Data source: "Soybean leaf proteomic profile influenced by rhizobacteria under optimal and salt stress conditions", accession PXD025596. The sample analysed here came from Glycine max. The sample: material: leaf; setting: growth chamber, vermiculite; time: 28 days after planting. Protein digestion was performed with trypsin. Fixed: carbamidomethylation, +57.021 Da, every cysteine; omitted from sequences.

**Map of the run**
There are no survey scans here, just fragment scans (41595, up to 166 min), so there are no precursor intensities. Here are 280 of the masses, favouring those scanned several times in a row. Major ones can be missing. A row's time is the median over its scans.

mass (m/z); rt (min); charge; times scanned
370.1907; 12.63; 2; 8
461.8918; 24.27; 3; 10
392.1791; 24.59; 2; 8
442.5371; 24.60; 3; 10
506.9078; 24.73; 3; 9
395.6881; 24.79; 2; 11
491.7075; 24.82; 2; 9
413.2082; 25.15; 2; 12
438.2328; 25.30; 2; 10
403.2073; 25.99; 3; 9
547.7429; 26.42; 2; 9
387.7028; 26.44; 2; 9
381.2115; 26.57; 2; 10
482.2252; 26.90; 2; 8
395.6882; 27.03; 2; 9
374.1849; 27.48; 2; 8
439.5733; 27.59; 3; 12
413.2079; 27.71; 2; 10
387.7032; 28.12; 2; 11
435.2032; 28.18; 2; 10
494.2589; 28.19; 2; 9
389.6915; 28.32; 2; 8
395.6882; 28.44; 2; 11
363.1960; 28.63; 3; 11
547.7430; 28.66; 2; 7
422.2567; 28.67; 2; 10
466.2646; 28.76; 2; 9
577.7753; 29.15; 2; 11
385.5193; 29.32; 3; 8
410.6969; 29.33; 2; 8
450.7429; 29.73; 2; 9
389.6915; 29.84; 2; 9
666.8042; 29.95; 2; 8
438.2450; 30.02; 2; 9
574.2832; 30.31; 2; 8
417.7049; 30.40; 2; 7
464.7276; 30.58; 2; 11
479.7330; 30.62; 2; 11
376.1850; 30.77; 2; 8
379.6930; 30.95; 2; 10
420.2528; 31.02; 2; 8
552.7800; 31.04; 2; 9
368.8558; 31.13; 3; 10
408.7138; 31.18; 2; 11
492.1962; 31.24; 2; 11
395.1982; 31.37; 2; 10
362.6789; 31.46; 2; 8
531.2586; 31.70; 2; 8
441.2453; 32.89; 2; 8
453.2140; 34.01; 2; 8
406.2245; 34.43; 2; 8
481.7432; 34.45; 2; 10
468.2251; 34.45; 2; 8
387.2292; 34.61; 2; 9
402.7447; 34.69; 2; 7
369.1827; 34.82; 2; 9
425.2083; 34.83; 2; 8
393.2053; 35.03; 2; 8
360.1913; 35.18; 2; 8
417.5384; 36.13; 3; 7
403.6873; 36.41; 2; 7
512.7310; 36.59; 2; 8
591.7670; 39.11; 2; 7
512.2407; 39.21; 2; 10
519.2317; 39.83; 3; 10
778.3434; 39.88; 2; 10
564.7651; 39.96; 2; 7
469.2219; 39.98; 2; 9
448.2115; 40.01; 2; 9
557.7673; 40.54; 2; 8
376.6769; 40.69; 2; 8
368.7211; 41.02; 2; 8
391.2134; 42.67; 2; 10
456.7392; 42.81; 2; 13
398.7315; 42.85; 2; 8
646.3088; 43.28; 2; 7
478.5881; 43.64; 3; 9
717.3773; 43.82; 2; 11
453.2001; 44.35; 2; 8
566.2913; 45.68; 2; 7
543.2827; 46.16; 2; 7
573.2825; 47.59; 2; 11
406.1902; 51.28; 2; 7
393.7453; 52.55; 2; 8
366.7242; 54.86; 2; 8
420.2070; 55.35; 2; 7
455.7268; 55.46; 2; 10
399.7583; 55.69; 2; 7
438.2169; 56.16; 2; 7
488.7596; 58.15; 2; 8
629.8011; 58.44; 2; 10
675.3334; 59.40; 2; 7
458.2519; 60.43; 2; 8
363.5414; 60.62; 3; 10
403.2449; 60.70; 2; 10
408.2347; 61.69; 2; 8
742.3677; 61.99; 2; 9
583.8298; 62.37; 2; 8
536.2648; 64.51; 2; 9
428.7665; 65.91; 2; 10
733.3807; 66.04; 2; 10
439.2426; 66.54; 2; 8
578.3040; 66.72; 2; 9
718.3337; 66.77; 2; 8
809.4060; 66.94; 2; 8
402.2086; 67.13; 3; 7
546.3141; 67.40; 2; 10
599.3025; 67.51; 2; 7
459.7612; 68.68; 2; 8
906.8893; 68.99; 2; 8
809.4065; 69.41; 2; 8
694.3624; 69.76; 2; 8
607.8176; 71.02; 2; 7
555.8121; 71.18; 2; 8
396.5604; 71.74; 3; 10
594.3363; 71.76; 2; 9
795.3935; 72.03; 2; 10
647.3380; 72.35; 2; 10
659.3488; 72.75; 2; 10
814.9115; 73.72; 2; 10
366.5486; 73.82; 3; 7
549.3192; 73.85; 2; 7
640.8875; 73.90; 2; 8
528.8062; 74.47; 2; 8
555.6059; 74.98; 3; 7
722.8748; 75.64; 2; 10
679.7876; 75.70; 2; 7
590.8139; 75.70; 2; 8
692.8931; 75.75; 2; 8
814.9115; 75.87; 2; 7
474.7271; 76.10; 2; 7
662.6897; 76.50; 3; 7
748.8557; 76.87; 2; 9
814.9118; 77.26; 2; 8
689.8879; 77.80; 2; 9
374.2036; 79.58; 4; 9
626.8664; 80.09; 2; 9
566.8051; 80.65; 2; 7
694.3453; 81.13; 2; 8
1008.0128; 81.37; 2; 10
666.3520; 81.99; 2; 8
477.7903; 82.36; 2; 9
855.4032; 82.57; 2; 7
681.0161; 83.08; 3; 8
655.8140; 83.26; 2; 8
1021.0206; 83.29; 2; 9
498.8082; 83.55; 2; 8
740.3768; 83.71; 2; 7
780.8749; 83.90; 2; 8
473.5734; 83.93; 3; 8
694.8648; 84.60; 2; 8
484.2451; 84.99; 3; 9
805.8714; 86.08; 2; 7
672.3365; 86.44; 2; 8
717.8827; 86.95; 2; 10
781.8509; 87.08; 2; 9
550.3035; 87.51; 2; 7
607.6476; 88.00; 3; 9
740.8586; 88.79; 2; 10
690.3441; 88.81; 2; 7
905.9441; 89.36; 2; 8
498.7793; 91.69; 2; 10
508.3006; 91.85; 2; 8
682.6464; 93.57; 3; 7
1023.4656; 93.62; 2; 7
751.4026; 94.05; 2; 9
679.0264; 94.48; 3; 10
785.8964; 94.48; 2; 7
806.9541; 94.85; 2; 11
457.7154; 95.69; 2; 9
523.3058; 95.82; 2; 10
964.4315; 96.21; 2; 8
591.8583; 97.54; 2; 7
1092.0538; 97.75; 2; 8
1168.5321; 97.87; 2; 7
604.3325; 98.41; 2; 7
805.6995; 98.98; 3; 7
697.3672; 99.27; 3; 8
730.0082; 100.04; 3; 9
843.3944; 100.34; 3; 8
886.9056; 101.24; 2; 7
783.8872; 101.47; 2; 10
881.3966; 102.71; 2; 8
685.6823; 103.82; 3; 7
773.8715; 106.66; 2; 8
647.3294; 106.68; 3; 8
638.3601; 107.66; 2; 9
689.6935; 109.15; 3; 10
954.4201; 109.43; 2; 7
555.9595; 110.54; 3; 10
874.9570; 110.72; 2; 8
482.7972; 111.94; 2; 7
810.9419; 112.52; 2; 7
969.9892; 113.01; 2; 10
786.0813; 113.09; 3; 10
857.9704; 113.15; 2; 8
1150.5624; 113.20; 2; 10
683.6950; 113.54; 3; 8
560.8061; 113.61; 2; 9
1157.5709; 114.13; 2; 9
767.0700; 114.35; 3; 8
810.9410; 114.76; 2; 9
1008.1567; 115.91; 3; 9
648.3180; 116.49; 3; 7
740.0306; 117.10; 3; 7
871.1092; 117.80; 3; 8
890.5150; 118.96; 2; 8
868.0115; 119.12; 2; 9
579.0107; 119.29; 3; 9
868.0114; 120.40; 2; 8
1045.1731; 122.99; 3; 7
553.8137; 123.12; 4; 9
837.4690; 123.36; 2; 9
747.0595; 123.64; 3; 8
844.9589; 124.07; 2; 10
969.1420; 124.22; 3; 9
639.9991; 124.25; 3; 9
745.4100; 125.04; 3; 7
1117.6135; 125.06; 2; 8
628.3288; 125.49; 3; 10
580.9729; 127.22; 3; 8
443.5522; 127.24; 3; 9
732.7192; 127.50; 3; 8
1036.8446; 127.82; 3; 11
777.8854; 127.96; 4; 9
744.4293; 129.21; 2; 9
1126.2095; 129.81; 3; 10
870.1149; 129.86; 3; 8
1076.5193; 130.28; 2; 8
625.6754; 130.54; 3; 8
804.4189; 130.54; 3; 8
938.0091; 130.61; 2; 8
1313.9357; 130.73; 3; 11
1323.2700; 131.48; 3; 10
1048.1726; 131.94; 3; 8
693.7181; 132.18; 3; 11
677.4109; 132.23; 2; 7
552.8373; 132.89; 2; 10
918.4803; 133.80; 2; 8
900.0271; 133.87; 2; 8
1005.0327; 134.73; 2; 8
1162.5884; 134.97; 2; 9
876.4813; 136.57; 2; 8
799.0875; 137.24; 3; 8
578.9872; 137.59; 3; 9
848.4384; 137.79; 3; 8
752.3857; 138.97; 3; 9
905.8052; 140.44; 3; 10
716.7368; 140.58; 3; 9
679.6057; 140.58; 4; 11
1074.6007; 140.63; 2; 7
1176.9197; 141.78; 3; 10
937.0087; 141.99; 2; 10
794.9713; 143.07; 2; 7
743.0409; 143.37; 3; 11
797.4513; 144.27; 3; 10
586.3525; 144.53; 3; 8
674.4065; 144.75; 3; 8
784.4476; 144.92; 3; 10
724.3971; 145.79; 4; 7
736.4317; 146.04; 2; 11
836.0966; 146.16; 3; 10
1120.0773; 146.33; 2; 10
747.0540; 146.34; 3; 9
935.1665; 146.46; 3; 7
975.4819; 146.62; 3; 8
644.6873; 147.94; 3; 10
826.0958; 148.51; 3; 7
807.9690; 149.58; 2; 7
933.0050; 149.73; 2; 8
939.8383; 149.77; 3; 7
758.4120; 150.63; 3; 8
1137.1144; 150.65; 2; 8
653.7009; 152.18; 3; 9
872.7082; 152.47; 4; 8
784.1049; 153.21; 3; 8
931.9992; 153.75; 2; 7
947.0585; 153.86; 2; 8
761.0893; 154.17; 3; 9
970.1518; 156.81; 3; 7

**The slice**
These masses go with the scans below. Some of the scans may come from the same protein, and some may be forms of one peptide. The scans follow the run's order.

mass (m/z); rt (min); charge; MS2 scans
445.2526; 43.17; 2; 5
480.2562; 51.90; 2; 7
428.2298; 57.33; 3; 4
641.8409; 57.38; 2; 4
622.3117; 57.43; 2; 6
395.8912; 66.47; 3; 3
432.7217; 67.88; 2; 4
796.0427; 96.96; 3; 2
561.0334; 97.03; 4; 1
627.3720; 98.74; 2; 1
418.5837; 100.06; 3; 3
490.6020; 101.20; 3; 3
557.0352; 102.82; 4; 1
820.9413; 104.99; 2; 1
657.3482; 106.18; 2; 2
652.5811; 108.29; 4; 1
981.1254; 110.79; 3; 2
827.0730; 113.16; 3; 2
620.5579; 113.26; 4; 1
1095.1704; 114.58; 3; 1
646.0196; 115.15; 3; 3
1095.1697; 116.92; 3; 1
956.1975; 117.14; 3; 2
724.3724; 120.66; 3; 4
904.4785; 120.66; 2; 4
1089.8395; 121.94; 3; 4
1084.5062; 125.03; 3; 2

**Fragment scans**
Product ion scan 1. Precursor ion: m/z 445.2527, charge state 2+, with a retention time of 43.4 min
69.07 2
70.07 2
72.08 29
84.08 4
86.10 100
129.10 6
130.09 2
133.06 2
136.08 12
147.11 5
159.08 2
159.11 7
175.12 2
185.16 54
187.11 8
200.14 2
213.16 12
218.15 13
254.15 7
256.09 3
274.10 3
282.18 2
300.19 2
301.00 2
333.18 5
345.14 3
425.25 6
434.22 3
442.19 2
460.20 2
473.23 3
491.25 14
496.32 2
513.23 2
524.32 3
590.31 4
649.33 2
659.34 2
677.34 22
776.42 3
Peptide call: IVSVGTDAK - near certain, 99%
Source protein: Glycine cleavage system P protein (LOC100777528, I1MXB1)
Ion assignments:
Imm-V: 72.08
Imm-K-NH3: 84.08
Imm-L/I: 86.10
y1-H2O: 129.10
y1-NH3: 130.09
y1: 147.11
GT internal: 159.08
VS-CO internal: 159.11
a2: 185.16
VS internal: 187.11
y2-H2O: 200.14
b2: 213.16
y2: 218.15
GTD-H2O internal: 256.09
GTD internal: 274.10
b3-H2O: 282.18
b3: 300.19
y3: 333.18
GTDA internal: 345.14
y4: 434.22
y5-H2O: 473.23
y5: 491.25
y6: 590.31
y7-H2O: 659.34
y7: 677.34
y8: 776.42

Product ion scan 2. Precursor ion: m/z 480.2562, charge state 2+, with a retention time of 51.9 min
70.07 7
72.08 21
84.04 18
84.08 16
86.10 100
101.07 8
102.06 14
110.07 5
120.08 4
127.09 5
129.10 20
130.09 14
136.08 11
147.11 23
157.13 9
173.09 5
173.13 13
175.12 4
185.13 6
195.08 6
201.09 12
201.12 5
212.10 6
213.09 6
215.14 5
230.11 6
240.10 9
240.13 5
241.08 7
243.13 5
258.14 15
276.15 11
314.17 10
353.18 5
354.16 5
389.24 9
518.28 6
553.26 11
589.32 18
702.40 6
Peptide call: QEIAEIEK - near certain, 99%
Source protein: Glycine cleavage system P protein (LOC100777528, I1MXB1)
Ion assignments:
Imm-E-H2O: 84.04
Imm-K-NH3: 84.08
Imm-L/I: 86.10
a1: 101.07
Imm-E: 102.06
y1-H2O: 129.10
y1-NH3: 130.09
y1: 147.11
IA-CO internal: 157.13
AE-CO internal: 173.09
IA internal: 185.13
AE internal: 201.09
EI-CO internal: 215.14
a2: 230.11
b2-H2O: 240.10
b2-NH3: 241.08
EI internal: 243.13
y2-H2O: 258.14
y2: 276.15
EIA internal: 314.17
b3-H2O: 353.18
b3-NH3: 354.16
y3: 389.24
y4: 518.28
b5-H2O: 553.26
y5: 589.32
y6: 702.40

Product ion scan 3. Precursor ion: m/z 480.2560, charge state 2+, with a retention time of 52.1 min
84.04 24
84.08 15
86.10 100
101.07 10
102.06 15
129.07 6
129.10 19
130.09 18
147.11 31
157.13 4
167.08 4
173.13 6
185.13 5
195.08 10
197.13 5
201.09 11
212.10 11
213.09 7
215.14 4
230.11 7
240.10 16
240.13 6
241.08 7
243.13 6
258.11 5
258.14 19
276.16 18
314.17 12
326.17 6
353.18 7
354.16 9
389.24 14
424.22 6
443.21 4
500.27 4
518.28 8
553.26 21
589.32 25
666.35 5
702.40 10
Same precursor as scan 2 and at about the same time. Recurring here: that scan's y1, y2, y3, y4, y5 and y6.
Peptide call: QEIAEIEK - near certain, 99%
Source protein: Glycine cleavage system P protein (LOC100777528, I1MXB1)
Ion assignments:
Imm-E-H2O: 84.04
Imm-K-NH3: 84.08
Imm-L/I: 86.10
a1: 101.07
Imm-E: 102.06
y1-H2O: 129.10
y1-NH3: 130.09
y1: 147.11
IA-CO internal: 157.13
IA internal: 185.13
AE internal: 201.09
EI-CO internal: 215.14
a2: 230.11
b2-H2O: 240.10
b2-NH3: 241.08
EI internal: 243.13
b2: 258.11
y2-H2O: 258.14
y2: 276.16
EIA internal: 314.17
b3-H2O: 353.18
b3-NH3: 354.16
y3: 389.24
b4-H2O: 424.22
EIAE internal: 443.21
y4-H2O: 500.27
y4: 518.28
b5-H2O: 553.26
y5: 589.32
b6-H2O: 666.35
y6: 702.40

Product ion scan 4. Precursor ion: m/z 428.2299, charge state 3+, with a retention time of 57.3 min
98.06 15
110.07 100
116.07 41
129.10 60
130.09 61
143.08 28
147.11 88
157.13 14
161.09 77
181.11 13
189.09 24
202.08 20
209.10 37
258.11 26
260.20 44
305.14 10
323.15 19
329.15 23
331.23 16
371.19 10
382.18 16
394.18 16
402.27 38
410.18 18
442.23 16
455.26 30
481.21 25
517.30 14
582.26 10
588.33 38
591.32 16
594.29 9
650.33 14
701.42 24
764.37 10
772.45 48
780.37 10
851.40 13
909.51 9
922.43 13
Peptide call: TSNAHAIADAALK - near certain, 99%
Source protein: Glycine cleavage system P protein (LOC100777528, I1MXB1)
Ion assignments:
Imm-H: 110.07
y1-H2O: 129.10
y1-NH3: 130.09
AA internal: 143.08
y1: 147.11
a2: 161.09
AH-CO internal: 181.11
b2: 189.09
SN internal: 202.08
AH internal: 209.10
ADA internal: 258.11
y2: 260.20
NAH internal: 323.15
ADAA internal: 329.15
y3: 331.23
AIAD internal: 371.19
NAHA internal: 394.18
y4: 402.27
SNAH internal: 410.18
y9++: 455.26
y5: 517.30
b6: 582.26
y6: 588.33
y12++: 591.32
y7: 701.42
y8: 772.45
y9: 909.51

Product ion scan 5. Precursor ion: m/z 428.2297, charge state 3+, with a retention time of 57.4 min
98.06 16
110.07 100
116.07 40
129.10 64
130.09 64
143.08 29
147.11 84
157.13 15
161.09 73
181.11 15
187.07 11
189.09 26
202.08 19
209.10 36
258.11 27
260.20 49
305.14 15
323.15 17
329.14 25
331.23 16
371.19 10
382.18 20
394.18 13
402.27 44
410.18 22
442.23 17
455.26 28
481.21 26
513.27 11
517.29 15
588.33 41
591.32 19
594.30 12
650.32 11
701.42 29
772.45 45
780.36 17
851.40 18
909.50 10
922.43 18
The same precursor as scan 4 and at about the same time. Recurring here: that scan's y3, y4, y5, y6, y7, y8, y9++ and y12++.
Peptide call: TSNAHAIADAALK - near certain, 99%
Source protein: Glycine cleavage system P protein (LOC100777528, I1MXB1)
Ion assignments:
Imm-H: 110.07
y1-H2O: 129.10
y1-NH3: 130.09
AA internal: 143.08
y1: 147.11
a2: 161.09
AH-CO internal: 181.11
AD internal: 187.07
b2: 189.09
SN internal: 202.08
AH internal: 209.10
ADA internal: 258.11
y2: 260.20
NAH internal: 323.15
ADAA internal: 329.14
y3: 331.23
AIAD internal: 371.19
NAHA internal: 394.18
y4: 402.27
SNAH internal: 410.18
y9++: 455.26
y5: 517.29
y6: 588.33
y12++: 591.32
y7: 701.42
y8: 772.45

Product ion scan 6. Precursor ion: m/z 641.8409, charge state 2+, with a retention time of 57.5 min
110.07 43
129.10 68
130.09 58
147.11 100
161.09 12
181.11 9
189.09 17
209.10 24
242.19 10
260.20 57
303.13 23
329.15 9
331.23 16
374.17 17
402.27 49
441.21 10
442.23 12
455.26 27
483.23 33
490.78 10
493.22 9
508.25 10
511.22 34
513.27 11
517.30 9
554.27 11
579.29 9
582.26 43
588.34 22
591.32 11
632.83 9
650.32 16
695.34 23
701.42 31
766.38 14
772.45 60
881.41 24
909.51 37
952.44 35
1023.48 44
Same neutral mass as scan 5, at another charge and at about the same time. Recurring here: scan 5's y3, y4, y5, y6, y7, y8, y9++ and y12++.
Peptide call: TSNAHAIADAALK - near certain, 99%
Source protein: Glycine cleavage system P protein (LOC100777528, I1MXB1)
Ion assignments:
Imm-H: 110.07
y1-H2O: 129.10
y1-NH3: 130.09
y1: 147.11
a2: 161.09
AH-CO internal: 181.11
b2: 189.09
AH internal: 209.10
y2-H2O: 242.19
y2: 260.20
b3: 303.13
ADAA internal: 329.15
y3: 331.23
b4: 374.17
y4: 402.27
b9++: 441.21
y9++: 455.26
a5: 483.23
y10++: 490.78
b5-H2O: 493.22
b5: 511.22
y5: 517.30
a6: 554.27
b6: 582.26
y6: 588.34
y12++: 591.32
parent-H2O++: 632.83
b7: 695.34
y7: 701.42
b8: 766.38
y8: 772.45
b9: 881.41
y9: 909.51
b10: 952.44
b11: 1023.48

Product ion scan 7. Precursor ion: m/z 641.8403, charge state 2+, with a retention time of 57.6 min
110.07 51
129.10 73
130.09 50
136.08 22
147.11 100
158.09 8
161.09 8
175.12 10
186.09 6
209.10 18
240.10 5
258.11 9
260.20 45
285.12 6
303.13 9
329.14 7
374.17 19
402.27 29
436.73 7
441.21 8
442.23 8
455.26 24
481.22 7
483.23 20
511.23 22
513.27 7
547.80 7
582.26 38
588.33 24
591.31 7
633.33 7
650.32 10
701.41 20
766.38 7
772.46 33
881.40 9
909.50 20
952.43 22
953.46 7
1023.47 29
Same precursor as scan 6 and at about the same time. Recurring here: that scan's y2, y4, y6, y7, y8, y9, y9++ and y12++.
Peptide call: TSNAHAIADAALK - near certain, 99%
Source protein: Glycine cleavage system P protein (LOC100777528, I1MXB1)
Ion assignments:
Imm-H: 110.07
y1-H2O: 129.10
y1-NH3: 130.09
y1: 147.11
NA-CO internal: 158.09
a2: 161.09
NA internal: 186.09
AH internal: 209.10
ADA internal: 258.11
y2: 260.20
b3-H2O: 285.12
b3: 303.13
ADAA internal: 329.14
b4: 374.17
y4: 402.27
b9++: 441.21
y9++: 455.26
a5: 483.23
b5: 511.23
y11++: 547.80
b6: 582.26
y6: 588.33
y12++: 591.31
parent-NH3++: 633.33
y7: 701.41
b8: 766.38
y8: 772.46
b9: 881.40
y9: 909.50
b10: 952.43
b11: 1023.47

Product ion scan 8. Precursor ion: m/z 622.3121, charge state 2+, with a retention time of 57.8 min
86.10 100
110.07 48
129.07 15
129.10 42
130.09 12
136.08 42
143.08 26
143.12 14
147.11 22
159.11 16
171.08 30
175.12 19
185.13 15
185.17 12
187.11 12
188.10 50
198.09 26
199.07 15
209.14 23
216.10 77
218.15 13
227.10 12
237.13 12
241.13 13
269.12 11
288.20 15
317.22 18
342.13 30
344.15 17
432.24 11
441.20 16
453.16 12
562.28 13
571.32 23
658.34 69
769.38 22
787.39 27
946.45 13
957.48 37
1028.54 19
Peptide call: NTAGIEPEDVAK - near certain, 99%
Source protein: Glycine cleavage system P protein (LOC100777528, I1MXB1)
Ion assignments:
Imm-L/I: 86.10
AG internal: 129.07
y1-H2O: 129.10
y1-NH3: 130.09
y1: 147.11
a2: 188.10
b2-H2O: 198.09
b2-NH3: 199.07
b2: 216.10
y2: 218.15
EP internal: 227.10
b3-H2O: 269.12
y3: 317.22
PED internal: 342.13
b4: 344.15
y4: 432.24
PEDV internal: 441.20
y6: 658.34
y7-H2O: 769.38
y7: 787.39
y9: 957.48

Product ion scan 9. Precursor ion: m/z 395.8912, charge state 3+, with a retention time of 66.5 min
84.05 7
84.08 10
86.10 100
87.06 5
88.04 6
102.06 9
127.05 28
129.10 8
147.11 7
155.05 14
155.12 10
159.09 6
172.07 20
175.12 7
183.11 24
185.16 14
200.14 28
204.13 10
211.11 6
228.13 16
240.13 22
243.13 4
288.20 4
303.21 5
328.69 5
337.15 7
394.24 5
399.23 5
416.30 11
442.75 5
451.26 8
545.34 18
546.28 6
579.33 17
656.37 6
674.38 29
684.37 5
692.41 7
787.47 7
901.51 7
Peptide call: GNINIEELRK - near certain, 99%
Source protein: Glycine cleavage system P protein (LOC100777528, I1MXB1)
Ion assignments:
Imm-E-H2O: 84.05
Imm-K-NH3: 84.08
Imm-L/I: 86.10
Imm-N: 87.06
Imm-E: 102.06
y1-H2O: 129.10
y1: 147.11
b2-NH3: 155.05
b2: 172.07
y3-NH3++: 200.14
NI internal: 228.13
IE internal: 243.13
y5-H2O++: 328.69
y6++: 394.24
y3: 416.30
y7-NH3++: 442.75
y4: 545.34
y5-H2O: 656.37
y5: 674.38
y6: 787.47
y7: 901.51

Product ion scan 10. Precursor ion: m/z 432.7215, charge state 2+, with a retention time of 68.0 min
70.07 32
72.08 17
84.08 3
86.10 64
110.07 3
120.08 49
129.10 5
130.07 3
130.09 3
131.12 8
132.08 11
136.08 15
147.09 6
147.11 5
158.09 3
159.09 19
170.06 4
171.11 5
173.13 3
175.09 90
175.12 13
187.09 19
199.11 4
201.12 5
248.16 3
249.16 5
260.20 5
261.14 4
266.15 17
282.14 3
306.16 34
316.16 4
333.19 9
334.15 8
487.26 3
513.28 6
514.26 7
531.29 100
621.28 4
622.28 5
Peptide call: FWPTTGR - likely, 70%
Source protein: Glycine cleavage system P protein (LOC100777528, I1MXB1), if the peptide is right
Ion assignments:
Imm-P: 70.07
Imm-F: 120.08
y1-NH3: 158.09
Imm-W: 159.09
PT-CO internal: 171.11
y1: 175.12
PT internal: 199.11
y5++: 266.15
a2: 306.16
y3-NH3: 316.16
y3: 333.19
b2: 334.15
y5-H2O: 513.28
y5-NH3: 514.26
y5: 531.29

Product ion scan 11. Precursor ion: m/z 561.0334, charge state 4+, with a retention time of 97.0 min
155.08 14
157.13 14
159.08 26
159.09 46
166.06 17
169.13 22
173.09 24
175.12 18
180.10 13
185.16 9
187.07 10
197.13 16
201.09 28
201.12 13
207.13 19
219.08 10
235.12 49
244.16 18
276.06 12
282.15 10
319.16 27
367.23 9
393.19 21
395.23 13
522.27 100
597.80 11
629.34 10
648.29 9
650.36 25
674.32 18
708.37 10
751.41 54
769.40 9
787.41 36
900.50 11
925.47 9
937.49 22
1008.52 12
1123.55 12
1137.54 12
Peptide call: SAPHPPSLLM[Oxidation]ADAWTKPYSR - near certain, 99%
Source protein: Glycine cleavage system P protein (LOC100777528, I1MXB1)
Ion assignments:
b2: 159.08
Imm-W: 159.09
y1: 175.12
AD internal: 187.07
SL internal: 201.12
PH-CO internal: 207.13
M[Oxidation]A internal: 219.08
PH internal: 235.12
PPS internal: 282.15
b4: 393.19
PPSL internal: 395.23
y4: 522.27
y10++: 597.80
PHPPSL internal: 629.34
y5: 650.36
b7: 674.32
y6: 751.41
b8-H2O: 769.40
b8: 787.41
b9: 900.50
y7: 937.49
y8: 1008.52
y9: 1123.55

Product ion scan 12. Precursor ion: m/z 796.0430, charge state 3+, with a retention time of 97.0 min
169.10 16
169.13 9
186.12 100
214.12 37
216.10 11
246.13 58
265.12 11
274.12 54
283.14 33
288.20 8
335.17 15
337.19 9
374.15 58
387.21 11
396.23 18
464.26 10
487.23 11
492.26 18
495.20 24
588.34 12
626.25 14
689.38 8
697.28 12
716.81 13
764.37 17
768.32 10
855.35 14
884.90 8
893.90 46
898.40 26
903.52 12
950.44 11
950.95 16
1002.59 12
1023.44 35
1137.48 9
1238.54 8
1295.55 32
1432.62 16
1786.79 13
Peptide call: NVCIIPVSAHGTNPASAAMCGMK - near certain, 99%
Source protein: Glycine cleavage system P protein (LOC100777528, I1MXB1)
Ion assignments:
PA internal: 169.10
a2: 186.12
b2: 214.12
TN internal: 216.10
CI-CO internal: 246.13
CI internal: 274.12
NPA internal: 283.14
y3: 335.17
b3: 374.15
CII internal: 387.21
b4: 487.23
PVSAH internal: 492.26
y4: 495.20
y5: 626.25
y6: 697.28
y14++: 716.81
y7: 768.32
y8: 855.35
y18-H2O++: 884.90
y18++: 893.90
y19++: 950.44
y19++ iso1: 950.95
y10: 1023.44
y11: 1137.48
y12: 1238.54
y13: 1295.55
y14: 1432.62
y18: 1786.79

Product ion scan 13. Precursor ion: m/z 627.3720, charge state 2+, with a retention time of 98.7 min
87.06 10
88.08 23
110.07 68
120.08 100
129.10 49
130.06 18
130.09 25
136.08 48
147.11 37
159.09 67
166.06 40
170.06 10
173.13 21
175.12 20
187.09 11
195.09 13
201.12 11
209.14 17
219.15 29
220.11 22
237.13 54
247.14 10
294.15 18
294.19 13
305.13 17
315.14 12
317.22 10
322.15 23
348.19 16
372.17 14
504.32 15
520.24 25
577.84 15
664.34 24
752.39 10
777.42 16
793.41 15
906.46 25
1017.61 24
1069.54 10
Peptide call: VHGLAGAFALGIK - toss-up, 45%; VHGLAGAFALGLK - toss-up, 45%
Leucine and isoleucine cannot be told apart here.
Source protein: Glycine cleavage system P protein (LOC100777528, I1MXB1)
Ion assignments (top candidate):
Imm-H: 110.07
Imm-F: 120.08
y1-H2O: 129.10
y1-NH3: 130.09
y1: 147.11
a2: 209.14
b2: 237.13
b3: 294.15
y3: 317.22
y12++: 577.84
y11: 1017.61
Likely co-fragmented peptide: WYEIASFPSR, charge 2, m/z 628.31; its peaks: y1 175.12, y6 664.34, y7 777.42, y8 906.46, y9 1069.54

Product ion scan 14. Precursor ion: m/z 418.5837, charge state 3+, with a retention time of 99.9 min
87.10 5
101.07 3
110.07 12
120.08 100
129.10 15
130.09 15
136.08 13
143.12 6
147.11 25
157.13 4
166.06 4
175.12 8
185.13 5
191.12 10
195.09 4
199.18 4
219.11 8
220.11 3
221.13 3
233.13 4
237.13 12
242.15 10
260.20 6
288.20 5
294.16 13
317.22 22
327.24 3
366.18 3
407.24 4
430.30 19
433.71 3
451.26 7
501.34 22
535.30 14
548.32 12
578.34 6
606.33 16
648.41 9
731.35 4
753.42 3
Peptide call: VHGLAGAFALGIK - toss-up, 50%; VHGLAGAFALGLK - toss-up, 50%
Leucine and isoleucine cannot be told apart here.
Source protein: Glycine cleavage system P protein (LOC100777528, I1MXB1)
Ion assignments (top candidate):
Imm-H: 110.07
Imm-F: 120.08
y1-H2O: 129.10
y1-NH3: 130.09
y1: 147.11
LA-CO internal: 157.13
LA internal: 185.13
AF-CO internal: 191.12
HG internal: 195.09
AF internal: 219.11
b2: 237.13
GLA internal: 242.15
y2: 260.20
b3: 294.16
y3: 317.22
b4: 407.24
y4: 430.30
y5: 501.34
b6: 535.30
a7: 578.34
b7: 606.33
y6: 648.41

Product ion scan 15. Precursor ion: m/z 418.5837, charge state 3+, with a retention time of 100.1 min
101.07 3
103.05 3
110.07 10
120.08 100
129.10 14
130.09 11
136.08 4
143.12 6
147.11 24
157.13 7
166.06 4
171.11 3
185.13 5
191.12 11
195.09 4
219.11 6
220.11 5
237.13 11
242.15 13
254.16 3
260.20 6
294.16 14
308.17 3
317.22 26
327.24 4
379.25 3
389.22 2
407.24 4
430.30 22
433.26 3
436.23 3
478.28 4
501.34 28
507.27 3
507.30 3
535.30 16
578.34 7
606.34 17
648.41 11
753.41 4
Peptide call: VHGLAGAFALGIK - toss-up, 50%; VHGLAGAFALGLK - toss-up, 50%
Leucine and isoleucine cannot be told apart here.
Source protein: Glycine cleavage system P protein (LOC100777528, I1MXB1)
Ion assignments (top candidate):
Imm-H: 110.07
Imm-F: 120.08
y1-H2O: 129.10
y1-NH3: 130.09
GL-CO internal: 143.12
y1: 147.11
LA-CO internal: 157.13
GL internal: 171.11
LA internal: 185.13
AF-CO internal: 191.12
HG internal: 195.09
AF internal: 219.11
b2: 237.13
GLA internal: 242.15
y2: 260.20
b3: 294.16
HGL internal: 308.17
y3: 317.22
b4: 407.24
y4: 430.30
b5: 478.28
y5: 501.34
a6: 507.30
b6: 535.30
a7: 578.34
b7: 606.34
y6: 648.41
b8: 753.41

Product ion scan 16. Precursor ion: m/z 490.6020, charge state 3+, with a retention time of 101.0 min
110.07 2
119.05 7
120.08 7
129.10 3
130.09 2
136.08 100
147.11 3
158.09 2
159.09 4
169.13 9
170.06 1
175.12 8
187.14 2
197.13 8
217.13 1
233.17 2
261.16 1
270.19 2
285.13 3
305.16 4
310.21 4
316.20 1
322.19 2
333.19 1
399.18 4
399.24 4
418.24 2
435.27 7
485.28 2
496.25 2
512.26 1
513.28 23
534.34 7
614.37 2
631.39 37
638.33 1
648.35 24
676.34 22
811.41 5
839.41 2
Peptide call: RLENYYPVLFR - near certain, 99%
Source protein: Glycine cleavage system P protein (LOC100777528, I1MXB1)
Ion assignments:
Imm-F: 120.08
Imm-Y: 136.08
y1-NH3: 158.09
PV-CO internal: 169.13
y1: 175.12
PV internal: 197.13
LF-CO internal: 233.17
LF internal: 261.16
b2: 270.19
y2-NH3: 305.16
PVL internal: 310.21
y5++: 316.20
y2: 322.19
b3: 399.24
y3-NH3: 418.24
y3: 435.27
a4: 485.28
b4-NH3: 496.25
b4: 513.28
y4: 534.34
y5-NH3: 614.37
y5: 631.39
b10++: 648.35
b5: 676.34
a6: 811.41
b6: 839.41

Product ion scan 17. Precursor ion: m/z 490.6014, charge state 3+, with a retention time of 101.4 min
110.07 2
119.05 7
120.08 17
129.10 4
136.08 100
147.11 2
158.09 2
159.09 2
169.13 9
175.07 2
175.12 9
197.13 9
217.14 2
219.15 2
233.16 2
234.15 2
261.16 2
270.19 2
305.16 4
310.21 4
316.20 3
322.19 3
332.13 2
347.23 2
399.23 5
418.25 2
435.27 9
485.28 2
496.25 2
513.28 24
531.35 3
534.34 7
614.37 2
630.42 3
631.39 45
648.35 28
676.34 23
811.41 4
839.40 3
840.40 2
Same precursor as scan 16 and at about the same time. Shared peaks include scan 16's b6, b10++, y1, y2, y3, y4, y5 and y5++.
Peptide call: RLENYYPVLFR - near certain, 99%
Source protein: Glycine cleavage system P protein (LOC100777528, I1MXB1)
Ion assignments:
Imm-F: 120.08
Imm-Y: 136.08
y1-NH3: 158.09
PV-CO internal: 169.13
y1: 175.12
PV internal: 197.13
LF-CO internal: 233.16
LF internal: 261.16
b2: 270.19
y2-NH3: 305.16
PVL internal: 310.21
y5++: 316.20
y2: 322.19
b3: 399.23
y3-NH3: 418.25
y3: 435.27
a4: 485.28
b4-NH3: 496.25
b4: 513.28
y4: 534.34
y5-NH3: 614.37
y5: 631.39
b10++: 648.35
b5: 676.34
a6: 811.41
b6: 839.40

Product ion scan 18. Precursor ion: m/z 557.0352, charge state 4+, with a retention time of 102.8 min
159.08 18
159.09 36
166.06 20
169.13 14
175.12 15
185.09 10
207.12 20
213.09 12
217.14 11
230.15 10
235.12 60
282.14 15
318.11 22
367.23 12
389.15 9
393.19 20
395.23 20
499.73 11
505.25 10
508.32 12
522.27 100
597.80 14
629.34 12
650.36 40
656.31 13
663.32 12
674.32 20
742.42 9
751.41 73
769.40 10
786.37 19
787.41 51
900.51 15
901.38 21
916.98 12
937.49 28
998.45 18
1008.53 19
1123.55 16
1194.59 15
Relative to scan 11, this peptide measures about 15.99 Da lighter. The peaks in common include that scan's y1, y4, y5, y6, y7, y8, y9 and y10++.
Peptide call: SAPHPPSLLMADAWTKPYSR - near certain, 99%
Source protein: Glycine cleavage system P protein (LOC100777528, I1MXB1)
Ion assignments:
b2: 159.08
Imm-W: 159.09
y1: 175.12
PS internal: 185.09
PH-CO internal: 207.12
TK internal: 230.15
PH internal: 235.12
PPS internal: 282.14
MAD internal: 318.11
MADA internal: 389.15
b4: 393.19
PPSL internal: 395.23
y4: 522.27
y10++: 597.80
PHPPSL internal: 629.34
y5: 650.36
b7-H2O: 656.31
y11++: 663.32
b7: 674.32
y6: 751.41
b8-H2O: 769.40
b8: 787.41
y16++: 916.98
y7: 937.49
y8: 1008.53
y9: 1123.55
y10: 1194.59

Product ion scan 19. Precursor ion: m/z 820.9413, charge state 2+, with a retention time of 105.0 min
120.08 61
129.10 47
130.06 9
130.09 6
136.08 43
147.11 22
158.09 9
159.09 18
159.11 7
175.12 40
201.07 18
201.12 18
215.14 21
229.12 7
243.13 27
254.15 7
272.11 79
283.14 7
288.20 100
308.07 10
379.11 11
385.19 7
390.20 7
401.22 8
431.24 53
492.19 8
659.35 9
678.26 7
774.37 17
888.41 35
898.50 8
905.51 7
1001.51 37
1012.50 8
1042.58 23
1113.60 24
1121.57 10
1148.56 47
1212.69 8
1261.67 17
Peptide call: GVNGTVAHEFIIDLR - near certain, 99%
Source protein: Glycine cleavage system P protein (LOC100777528, I1MXB1)
Ion assignments:
Imm-F: 120.08
a2: 129.10
y1-NH3: 158.09
y1: 175.12
y2: 288.20
EFI internal: 390.20
y7: 905.51
b10: 1012.50
y8: 1042.58
y9: 1113.60
y10: 1212.69
Likely co-fragmented peptide: M[Oxidation]CALFINDLDAGAGR, charge 2, m/z 820.38; its peaks: b2 308.07, b3 379.11, y5 431.24, y7 659.35, y8 774.37, y9 888.41, y11 1148.56

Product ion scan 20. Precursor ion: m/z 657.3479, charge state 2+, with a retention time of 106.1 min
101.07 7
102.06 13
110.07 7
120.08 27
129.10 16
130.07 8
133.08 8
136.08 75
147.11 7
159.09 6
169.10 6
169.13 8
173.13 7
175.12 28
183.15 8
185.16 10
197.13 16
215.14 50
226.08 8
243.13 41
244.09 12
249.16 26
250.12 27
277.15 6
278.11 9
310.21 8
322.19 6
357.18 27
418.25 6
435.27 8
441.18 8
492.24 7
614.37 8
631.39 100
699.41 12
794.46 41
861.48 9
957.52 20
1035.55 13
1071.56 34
Relative to scan 17, this peptide measures about 156.10 Da lighter. The peaks in common include scan 17's y1, y2, y3 and y5. Shifted by that mass: that scan's b3 to 243.13 (b2 here), b4 to 357.18 (b3 here).
Peptide call: LENYYPVLFR - near certain, 99%
Source protein: Glycine cleavage system P protein (LOC100777528, I1MXB1)
Ion assignments:
Imm-E: 102.06
Imm-F: 120.08
Imm-Y: 136.08
PV-CO internal: 169.13
y1: 175.12
PV internal: 197.13
a2: 215.14
EN-H2O internal: 226.08
b2: 243.13
EN internal: 244.09
NY-CO internal: 250.12
NY internal: 278.11
PVL internal: 310.21
y2: 322.19
b3: 357.18
y3-NH3: 418.25
y3: 435.27
NYY internal: 441.18
y5-NH3: 614.37
y5: 631.39
y6: 794.46
y7: 957.52
y8: 1071.56

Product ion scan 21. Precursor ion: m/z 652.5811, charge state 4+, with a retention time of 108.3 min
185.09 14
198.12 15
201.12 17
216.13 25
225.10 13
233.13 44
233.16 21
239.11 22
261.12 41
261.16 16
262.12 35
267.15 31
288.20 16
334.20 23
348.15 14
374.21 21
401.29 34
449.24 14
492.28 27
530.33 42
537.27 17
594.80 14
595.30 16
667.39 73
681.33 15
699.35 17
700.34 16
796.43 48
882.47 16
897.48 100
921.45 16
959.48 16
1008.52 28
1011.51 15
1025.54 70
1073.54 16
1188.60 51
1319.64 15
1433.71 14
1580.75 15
Peptide call: KSPYLTHSIFNMYQTEHELLR - near certain, 99%
Source protein: Glycine cleavage system P protein (LOC100777528, I1MXB1)
Ion assignments:
SP internal: 185.09
b2-H2O: 198.12
SI internal: 201.12
b2: 216.13
HS internal: 225.10
PY-CO internal: 233.13
TH internal: 239.11
PY internal: 261.12
FN internal: 262.12
y2: 288.20
y5++: 334.20
SPY internal: 348.15
PYL internal: 374.21
y3: 401.29
y7++: 449.24
y4: 530.33
y9++: 594.80
y9++ iso1: 595.30
y5: 667.39
PYLTHS internal: 699.35
y6: 796.43
y7: 897.48
y8-NH3: 1008.52
y8: 1025.54
y9: 1188.60
y10: 1319.64
y12: 1580.75

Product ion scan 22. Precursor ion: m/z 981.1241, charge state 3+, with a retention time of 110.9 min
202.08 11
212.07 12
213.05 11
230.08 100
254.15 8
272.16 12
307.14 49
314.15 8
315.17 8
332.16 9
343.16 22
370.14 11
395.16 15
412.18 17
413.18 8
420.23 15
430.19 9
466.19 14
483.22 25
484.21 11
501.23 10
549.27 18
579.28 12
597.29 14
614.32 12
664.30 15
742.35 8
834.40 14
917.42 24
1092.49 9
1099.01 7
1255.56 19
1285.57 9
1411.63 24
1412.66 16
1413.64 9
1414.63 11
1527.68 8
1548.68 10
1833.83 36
Peptide call: DNLSALMVTYPSTHGVYEEGIDEICK - near certain, 99%
Source protein: Glycine cleavage system P protein (LOC100777528, I1MXB1)
Ion assignments:
a2: 202.08
b2-H2O: 212.07
b2-NH3: 213.05
b2: 230.08
LSA-H2O internal: 254.15
LSA internal: 272.16
y2: 307.14
MVT-H2O internal: 314.15
a3: 315.17
MVT internal: 332.16
b3: 343.16
b4-H2O: 412.18
y3: 420.23
b4: 430.19
b5-H2O: 483.22
b5-NH3: 484.21
b5: 501.23
y4: 549.27
b6-NH3: 597.29
b6: 614.32
y5: 664.30
y7: 834.40
y16++: 917.42
y9: 1092.49
y19++: 1099.01
y10: 1255.56
y12: 1411.63
y16: 1833.83

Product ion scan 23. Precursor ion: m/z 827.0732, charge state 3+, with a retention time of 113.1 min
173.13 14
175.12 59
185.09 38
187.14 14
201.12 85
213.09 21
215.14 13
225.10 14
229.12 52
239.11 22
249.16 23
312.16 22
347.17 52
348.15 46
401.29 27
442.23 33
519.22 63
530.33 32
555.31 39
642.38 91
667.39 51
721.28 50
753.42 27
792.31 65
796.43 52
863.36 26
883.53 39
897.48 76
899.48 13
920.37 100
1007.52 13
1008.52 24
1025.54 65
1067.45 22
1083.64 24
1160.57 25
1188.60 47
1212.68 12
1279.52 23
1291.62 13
Relative to scan 21, this peptide measures about 128.10 Da lighter. The peaks in common include scan 21's y3, y4, y5, y6, y7, y8 and y9.
Peptide call: SPYLTHSIFNMYQTEHELLR - near certain, 99%
Source protein: Glycine cleavage system P protein (LOC100777528, I1MXB1)
Ion assignments:
y1: 175.12
b2: 185.09
b3: 348.15
y3: 401.29
y4: 530.33
y5: 667.39
y6: 796.43
y7: 897.48
b8: 899.48
y8-H2O: 1007.52
y8-NH3: 1008.52
y8: 1025.54
b10: 1160.57
y9: 1188.60
b11: 1291.62
Likely co-fragmented peptide: DLVNILYAENGPDFGAASDGDGDR, charge 3, m/z 827.71; its peaks: b2 229.12, y3 347.17, b4 442.23, y5 519.22, b5 555.31, y7 721.28, y8 792.31, y9 863.36, y10 920.37, y13 1279.52

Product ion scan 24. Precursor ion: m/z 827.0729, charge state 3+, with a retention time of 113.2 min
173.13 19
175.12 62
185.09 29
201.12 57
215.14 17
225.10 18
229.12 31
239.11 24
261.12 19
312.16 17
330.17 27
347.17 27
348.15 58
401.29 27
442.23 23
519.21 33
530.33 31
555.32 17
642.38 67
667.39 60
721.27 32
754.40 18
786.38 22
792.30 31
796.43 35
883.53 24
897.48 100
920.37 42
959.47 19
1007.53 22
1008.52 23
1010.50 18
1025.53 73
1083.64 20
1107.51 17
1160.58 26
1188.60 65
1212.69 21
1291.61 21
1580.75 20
The same precursor as scan 23 and at about the same time. Shared peaks include scan 23's y1, y3, y4, y5, y6, y7, y8 and y9.
Peptide call: SPYLTHSIFNMYQTEHELLR - near certain, 99%
Source protein: Glycine cleavage system P protein (LOC100777528, I1MXB1)
Ion assignments:
SI-CO internal: 173.13
y1: 175.12
b2: 185.09
SI internal: 201.12
LT internal: 215.14
HS internal: 225.10
TH internal: 239.11
PY internal: 261.12
b3: 348.15
y3: 401.29
y4: 530.33
y5: 667.39
b7: 786.38
y6: 796.43
y7: 897.48
y15++: 959.47
y8-H2O: 1007.53
y8-NH3: 1008.52
y8: 1025.53
b10: 1160.58
y9: 1188.60
b11: 1291.61
y12: 1580.75
Likely co-fragmented peptide: DLVNILYAENGPDFGAASDGDGDR, charge 3, m/z 827.71; its peaks: b2 229.12, y3 347.17, b4 442.23, y5 519.21, b5 555.32, y7 721.27, y10 920.37

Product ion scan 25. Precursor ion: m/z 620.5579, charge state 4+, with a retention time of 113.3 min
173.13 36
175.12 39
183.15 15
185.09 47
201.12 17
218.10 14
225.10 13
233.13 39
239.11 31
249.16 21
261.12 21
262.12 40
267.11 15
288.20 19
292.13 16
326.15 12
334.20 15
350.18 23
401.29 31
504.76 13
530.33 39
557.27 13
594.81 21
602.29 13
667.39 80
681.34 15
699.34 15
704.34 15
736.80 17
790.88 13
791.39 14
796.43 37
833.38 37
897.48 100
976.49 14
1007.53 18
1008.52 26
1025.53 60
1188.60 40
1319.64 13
Same neutral mass as scan 23, in a different charge state and at about the same time. The peaks in common include scan 23's y1, y3, y4, y5, y6, y7, y8 and y9.
Peptide call: SPYLTHSIFNMYQTEHELLR - near certain, 99%
Source protein: Glycine cleavage system P protein (LOC100777528, I1MXB1)
Ion assignments:
SI-CO internal: 173.13
y1: 175.12
b2: 185.09
SI internal: 201.12
HS internal: 225.10
PY-CO internal: 233.13
TH internal: 239.11
PY internal: 261.12
FN internal: 262.12
y2: 288.20
YQ internal: 292.13
THS internal: 326.15
y5++: 334.20
b6++: 350.18
y3: 401.29
y8-NH3++: 504.76
y4: 530.33
y9++: 594.81
y5: 667.39
b6-H2O: 681.34
b6: 699.34
y12++: 790.88
y12++ iso1: 791.39
y6: 796.43
b14-H2O++: 833.38
y7: 897.48
y8-H2O: 1007.53
y8-NH3: 1008.52
y8: 1025.53
y9: 1188.60
y10: 1319.64

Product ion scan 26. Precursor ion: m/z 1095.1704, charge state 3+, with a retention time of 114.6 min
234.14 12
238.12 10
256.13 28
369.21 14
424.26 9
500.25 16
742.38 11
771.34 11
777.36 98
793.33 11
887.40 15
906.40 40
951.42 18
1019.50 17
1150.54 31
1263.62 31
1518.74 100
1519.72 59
Peptide call: LM[Oxidation]DYGFHAPTM[Oxidation]SWPVPGTLMIEPTESESK - very likely, 90%
Source protein: Glycine cleavage system P protein (LOC100777528, I1MXB1)
Ion assignments:
y2: 234.14
PGT-H2O internal: 238.12
PGT internal: 256.13
PGTLM internal: 500.25
y7: 777.36
b8-CH4SO: 887.40
y8: 906.40
b8: 951.42
y9: 1019.50
y10: 1150.54
y11: 1263.62
y14: 1518.74

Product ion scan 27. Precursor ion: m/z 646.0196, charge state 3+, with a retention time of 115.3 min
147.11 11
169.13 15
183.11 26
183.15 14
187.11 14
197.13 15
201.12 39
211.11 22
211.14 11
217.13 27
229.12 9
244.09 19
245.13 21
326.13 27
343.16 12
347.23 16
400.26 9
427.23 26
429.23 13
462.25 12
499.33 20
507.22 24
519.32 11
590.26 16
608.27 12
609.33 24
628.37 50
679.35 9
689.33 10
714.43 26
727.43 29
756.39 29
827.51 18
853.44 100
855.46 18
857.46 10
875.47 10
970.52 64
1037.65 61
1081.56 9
Peptide call: KLGTVEVQDLPFFDTVK - near certain, 99%
Source protein: Glycine cleavage system P protein (LOC100777528, I1MXB1)
Ion assignments:
y1: 147.11
TV-H2O internal: 183.11
LP-CO internal: 183.15
TV internal: 201.12
VE-H2O internal: 211.11
LP internal: 211.14
PF-CO internal: 217.13
VE internal: 229.12
QD internal: 244.09
PF internal: 245.13
VQD internal: 343.16
y3: 347.23
y7++: 427.23
TVEV internal: 429.23
y4: 462.25
b5: 499.33
PFFD internal: 507.22
PFFDT internal: 608.27
y5: 609.33
b6: 628.37
b7: 727.43
y6: 756.39
y7: 853.44
b9: 970.52
y9: 1081.56

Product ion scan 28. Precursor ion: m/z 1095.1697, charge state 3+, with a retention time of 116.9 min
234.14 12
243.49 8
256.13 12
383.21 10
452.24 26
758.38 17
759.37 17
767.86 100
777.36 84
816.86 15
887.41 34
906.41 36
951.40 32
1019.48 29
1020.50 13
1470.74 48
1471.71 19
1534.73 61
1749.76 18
Same precursor as scan 26, but 2 min later. A modification may sit on another residue here, which would move the fragments between the two sites. Recurring here: that scan's b8, y2, y7, y8 and y9.
Peptide call: LM[Oxidation]DYGFHAPTMSWPVPGTLM[Oxidation]IEPTESESK - toss-up, 60%
Source protein: Glycine cleavage system P protein (LOC100777528, I1MXB1), if the peptide is right
Ion assignments:
y2: 234.14
PGT internal: 256.13
y14++: 767.86
y7: 777.36
b14-H2O++: 816.86
b8-CH4SO: 887.41
y8: 906.41
b8: 951.40
y9: 1019.48
y14: 1534.73
b15: 1749.76

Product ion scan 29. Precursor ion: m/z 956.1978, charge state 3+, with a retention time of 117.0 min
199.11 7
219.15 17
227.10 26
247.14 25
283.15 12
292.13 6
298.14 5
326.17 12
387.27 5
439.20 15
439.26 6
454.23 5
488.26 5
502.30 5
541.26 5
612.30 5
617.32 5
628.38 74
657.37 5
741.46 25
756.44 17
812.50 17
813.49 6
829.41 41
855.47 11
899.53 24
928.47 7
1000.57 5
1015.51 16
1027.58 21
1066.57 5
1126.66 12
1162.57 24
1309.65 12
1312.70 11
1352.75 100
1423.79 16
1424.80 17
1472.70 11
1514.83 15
Peptide call: VFAGGKPVPFTAASLAPEVQSAIPSGLVR - very likely, 90%
Source protein: Glycine cleavage system P protein (LOC100777528, I1MXB1)
Ion assignments:
PE-CO internal: 199.11
a2: 219.15
PE internal: 227.10
b2: 247.14
APE internal: 298.14
PEV internal: 326.17
y3: 387.27
PEVQ internal: 454.23
PEVQS internal: 541.26
PEVQSA internal: 612.30
y6: 628.38
b7: 657.37
y7: 741.46
b8: 756.44
y8: 812.50
y9: 899.53
b10: 1000.57
y10: 1027.58
y11: 1126.66
b14-H2O: 1312.70
y13: 1352.75
y14: 1423.79
y14 iso1: 1424.80
b16: 1514.83

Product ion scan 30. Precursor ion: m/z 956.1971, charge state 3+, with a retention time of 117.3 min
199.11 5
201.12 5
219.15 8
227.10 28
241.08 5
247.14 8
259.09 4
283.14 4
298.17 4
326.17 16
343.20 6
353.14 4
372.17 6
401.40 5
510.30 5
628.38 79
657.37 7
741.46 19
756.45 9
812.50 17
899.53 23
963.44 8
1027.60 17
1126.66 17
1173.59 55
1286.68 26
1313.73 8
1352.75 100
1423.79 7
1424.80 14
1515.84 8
The same precursor as scan 29 and at about the same time. Shared peaks include that scan's y6, y7, y8, y9, y10, y11, y13 and y14.
Peptide call: VFAGGKPVPFTAASLAPEVQSAIPSGLVR - very likely, 90%
Source protein: Glycine cleavage system P protein (LOC100777528, I1MXB1)
Ion assignments:
PE-CO internal: 199.11
SL internal: 201.12
a2: 219.15
PE internal: 227.10
b2: 247.14
IPS internal: 298.17
PEV internal: 326.17
AASL internal: 343.20
y6: 628.38
b7: 657.37
y7: 741.46
y8: 812.50
y9: 899.53
y10: 1027.60
y11: 1126.66
y13: 1352.75
y14: 1423.79

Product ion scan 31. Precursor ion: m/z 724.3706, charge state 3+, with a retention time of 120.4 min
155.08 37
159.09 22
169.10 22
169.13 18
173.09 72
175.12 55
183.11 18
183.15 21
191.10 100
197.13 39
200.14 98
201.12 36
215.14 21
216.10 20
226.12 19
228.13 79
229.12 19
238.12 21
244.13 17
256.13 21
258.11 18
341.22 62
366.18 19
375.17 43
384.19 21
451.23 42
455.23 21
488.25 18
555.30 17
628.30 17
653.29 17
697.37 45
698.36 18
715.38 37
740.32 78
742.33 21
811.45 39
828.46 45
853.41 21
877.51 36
Peptide call: NLICTLLPASQAVEEQAAATA - very likely, 90%
Source protein: Glycine cleavage system P protein (LOC100777528, I1MXB1)
Ion assignments:
PA internal: 169.10
y2-H2O: 173.09
y2: 191.10
TL-H2O internal: 197.13
a2: 200.14
VE-CO internal: 201.12
TL internal: 215.14
SQ internal: 216.10
b2: 228.13
VE internal: 229.12
PAS-H2O internal: 238.12
y3-H2O: 244.13
PAS internal: 256.13
EQ internal: 258.11
b3: 341.22
ICT internal: 375.17
PASQ internal: 384.19
PASQA internal: 455.23
LICT internal: 488.25
b6-H2O: 697.37
b6: 715.38
b7-NH3: 811.45
b7: 828.46

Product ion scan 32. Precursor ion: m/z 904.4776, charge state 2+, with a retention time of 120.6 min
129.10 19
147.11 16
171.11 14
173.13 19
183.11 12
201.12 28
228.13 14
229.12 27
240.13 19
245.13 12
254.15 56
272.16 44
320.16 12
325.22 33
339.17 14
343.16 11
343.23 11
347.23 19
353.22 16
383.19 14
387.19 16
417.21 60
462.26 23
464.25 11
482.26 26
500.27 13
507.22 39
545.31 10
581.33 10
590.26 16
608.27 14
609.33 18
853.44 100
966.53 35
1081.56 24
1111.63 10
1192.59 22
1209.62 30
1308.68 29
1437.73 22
Relative to scan 27, the neutral mass is about 128.10 Da lighter. Shared peaks include scan 27's y1, y3, y4, y5, y7 and y9. Moved by the same mass: that scan's b6 to 500.27 (b5 here).
Peptide call: LGTVEVQDLPFFDTVK - near certain, 99%
Source protein: Glycine cleavage system P protein (LOC100777528, I1MXB1)
Ion assignments:
y1-H2O: 129.10
y1: 147.11
b2: 171.11
TV-CO internal: 173.13
TV-H2O internal: 183.11
TV internal: 201.12
VQ internal: 228.13
VE internal: 229.12
PF internal: 245.13
b3-H2O: 254.15
b3: 272.16
VQD internal: 343.16
y3: 347.23
b4-H2O: 353.22
GTVE internal: 387.19
y4: 462.26
b5-H2O: 482.26
b5: 500.27
PFFD internal: 507.22
b6-H2O: 581.33
PFFDT internal: 608.27
y5: 609.33
y7: 853.44
y8: 966.53
y9: 1081.56
y10-NH3: 1192.59
y10: 1209.62
y11: 1308.68
y12: 1437.73

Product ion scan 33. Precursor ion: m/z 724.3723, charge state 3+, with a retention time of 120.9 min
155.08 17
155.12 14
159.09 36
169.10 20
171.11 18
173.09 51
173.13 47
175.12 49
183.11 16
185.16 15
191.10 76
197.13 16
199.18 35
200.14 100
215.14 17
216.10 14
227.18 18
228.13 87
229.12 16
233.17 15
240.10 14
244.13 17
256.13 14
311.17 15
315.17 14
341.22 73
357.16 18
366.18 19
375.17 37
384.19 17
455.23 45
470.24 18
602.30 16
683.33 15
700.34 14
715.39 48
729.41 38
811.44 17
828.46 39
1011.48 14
Same precursor as scan 31. Shared peaks include scan 31's b2, b3, b6, b7 and y2.
Peptide call: NLICTLLPASQAVEEQAAATA - very likely, 90%
Source protein: Glycine cleavage system P protein (LOC100777528, I1MXB1)
Ion assignments:
PA internal: 169.10
AV internal: 171.11
y2-H2O: 173.09
y2: 191.10
TL-H2O internal: 197.13
LI-CO internal: 199.18
a2: 200.14
TL internal: 215.14
SQ internal: 216.10
LI internal: 227.18
b2: 228.13
VE internal: 229.12
y3-H2O: 244.13
PAS internal: 256.13
y4-H2O: 315.17
b3: 341.22
ICT-H2O internal: 357.16
ICT internal: 375.17
PASQ internal: 384.19
PASQA internal: 455.23
b5: 602.30
b6: 715.39
b7-NH3: 811.44
b7: 828.46

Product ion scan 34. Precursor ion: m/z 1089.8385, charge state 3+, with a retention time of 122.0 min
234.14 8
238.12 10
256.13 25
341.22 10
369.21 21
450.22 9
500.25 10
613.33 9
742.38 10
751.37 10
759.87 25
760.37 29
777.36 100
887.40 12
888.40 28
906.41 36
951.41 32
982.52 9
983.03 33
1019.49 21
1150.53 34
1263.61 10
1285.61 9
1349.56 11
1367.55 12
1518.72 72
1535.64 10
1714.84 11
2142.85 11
Compared with scan 26, this peptide measures about 16.00 Da lighter. The peaks in common include scan 26's b8, y2, y7, y8, y9, y10, y11 and y14.
Peptide call: LM[Oxidation]DYGFHAPTMSWPVPGTLMIEPTESESK - very likely, 90%
Source protein: Glycine cleavage system P protein (LOC100777528, I1MXB1)
Ion assignments:
y2: 234.14
PGT-H2O internal: 238.12
PGT internal: 256.13
PGTL internal: 369.21
y4: 450.22
PGTLM internal: 500.25
PGTLMI internal: 613.33
y14-NH3++: 751.37
y14++: 759.87
y14++ iso1: 760.37
y7: 777.36
b8-CH4SO: 887.40
y8-H2O: 888.40
y8: 906.41
b8: 951.41
y9: 1019.49
y10: 1150.53
y11: 1263.61
b23-H2O++: 1285.61
b12-H2O: 1349.56
b12: 1367.55
y14: 1518.72
b13-H2O: 1535.64
y16: 1714.84

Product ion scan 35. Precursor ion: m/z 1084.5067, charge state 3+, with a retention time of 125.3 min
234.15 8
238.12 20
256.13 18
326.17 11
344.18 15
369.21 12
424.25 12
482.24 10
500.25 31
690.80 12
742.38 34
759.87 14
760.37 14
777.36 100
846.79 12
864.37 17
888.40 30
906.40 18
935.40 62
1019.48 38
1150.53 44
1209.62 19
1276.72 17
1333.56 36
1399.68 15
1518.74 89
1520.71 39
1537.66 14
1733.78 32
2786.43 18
Against scan 34, the neutral mass is about 16.00 Da lighter. The peaks in common include scan 34's y2, y7, y8, y9, y10, y14 and y14++. Shifted by that mass: scan 34's b8 to 935.40.
Peptide call: LMDYGFHAPTMSWPVPGTLMIEPTESESK - very likely, 90%
Source protein: Glycine cleavage system P protein (LOC100777528, I1MXB1)
Ion assignments:
y2: 234.15
PGT-H2O internal: 238.12
PGT internal: 256.13
PGTL internal: 369.21
PGTLM internal: 500.25
y14++: 759.87
y14++ iso1: 760.37
y7: 777.36
b7: 864.37
y8-H2O: 888.40
y8: 906.40
b8: 935.40
y9: 1019.48
y10: 1150.53
b12-H2O: 1333.56
y14: 1518.74
b13: 1537.66
b15: 1733.78

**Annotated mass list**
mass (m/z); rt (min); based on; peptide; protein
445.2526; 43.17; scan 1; IVSVGTDAK; Glycine cleavage system P protein (I1MXB1)
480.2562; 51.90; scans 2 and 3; QEIAEIEK; Glycine cleavage system P protein (I1MXB1)
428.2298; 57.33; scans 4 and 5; TSNAHAIADAALK; Glycine cleavage system P protein (I1MXB1)
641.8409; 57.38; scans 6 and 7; TSNAHAIADAALK; Glycine cleavage system P protein (I1MXB1)
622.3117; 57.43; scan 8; NTAGIEPEDVAK; Glycine cleavage system P protein (I1MXB1)
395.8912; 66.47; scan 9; GNINIEELRK; Glycine cleavage system P protein (I1MXB1)
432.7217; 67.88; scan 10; FWPTTGR (uncertain); Glycine cleavage system P protein (I1MXB1), if the peptide is right
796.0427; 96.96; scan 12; NVCIIPVSAHGTNPASAAMCGMK; Glycine cleavage system P protein (I1MXB1)
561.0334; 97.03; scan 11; SAPHPPSLLM[Oxidation]ADAWTKPYSR; Glycine cleavage system P protein (I1MXB1)
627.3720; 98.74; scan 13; VHGLAGAFALGIK (I or L uncertain); Glycine cleavage system P protein (I1MXB1)
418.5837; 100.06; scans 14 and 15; VHGLAGAFALGIK (I or L uncertain); Glycine cleavage system P protein (I1MXB1)
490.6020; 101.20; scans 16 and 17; RLENYYPVLFR; Glycine cleavage system P protein (I1MXB1)
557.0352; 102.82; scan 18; SAPHPPSLLMADAWTKPYSR; Glycine cleavage system P protein (I1MXB1)
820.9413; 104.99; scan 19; GVNGTVAHEFIIDLR; Glycine cleavage system P protein (I1MXB1)
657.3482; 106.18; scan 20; LENYYPVLFR; Glycine cleavage system P protein (I1MXB1)
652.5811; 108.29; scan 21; KSPYLTHSIFNMYQTEHELLR; Glycine cleavage system P protein (I1MXB1)
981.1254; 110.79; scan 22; DNLSALMVTYPSTHGVYEEGIDEICK; Glycine cleavage system P protein (I1MXB1)
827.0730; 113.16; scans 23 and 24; SPYLTHSIFNMYQTEHELLR; Glycine cleavage system P protein (I1MXB1)
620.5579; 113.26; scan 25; SPYLTHSIFNMYQTEHELLR; Glycine cleavage system P protein (I1MXB1)
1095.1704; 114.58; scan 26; LM[Oxidation]DYGFHAPTM[Oxidation]SWPVPGTLMIEPTESESK; Glycine cleavage system P protein (I1MXB1)
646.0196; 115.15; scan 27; KLGTVEVQDLPFFDTVK; Glycine cleavage system P protein (I1MXB1)
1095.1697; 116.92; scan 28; LM[Oxidation]DYGFHAPTMSWPVPGTLM[Oxidation]IEPTESESK (uncertain); Glycine cleavage system P protein (I1MXB1), if the peptide is right
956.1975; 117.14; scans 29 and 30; VFAGGKPVPFTAASLAPEVQSAIPSGLVR; Glycine cleavage system P protein (I1MXB1)
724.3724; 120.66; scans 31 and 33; NLICTLLPASQAVEEQAAATA; Glycine cleavage system P protein (I1MXB1)
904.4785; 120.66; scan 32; LGTVEVQDLPFFDTVK; Glycine cleavage system P protein (I1MXB1)
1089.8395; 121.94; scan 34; LM[Oxidation]DYGFHAPTMSWPVPGTLMIEPTESESK; Glycine cleavage system P protein (I1MXB1)
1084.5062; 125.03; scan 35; LMDYGFHAPTMSWPVPGTLMIEPTESESK; Glycine cleavage system P protein (I1MXB1)

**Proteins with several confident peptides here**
- Scans 1, 2, 3, 4, 5, 6, 7, 8, 9, 11, 12, 13, 14, 15, 16, 17, 18, 19, 20, 21, 22, 23, 24, 25, 26, 27, 29, 30, 31, 32, 33, 34 and 35: 19 peptides of Glycine cleavage system P protein (LOC100777528, I1MXB1). These scans cover residues 448-477, 480-492, 524-573, 679-720, 727-752, 883-908, 912-923, 925-953, 968-975, 987-1006 and 1036-1056 of its 1056 residues. Scans 10 and 28 may belong here too.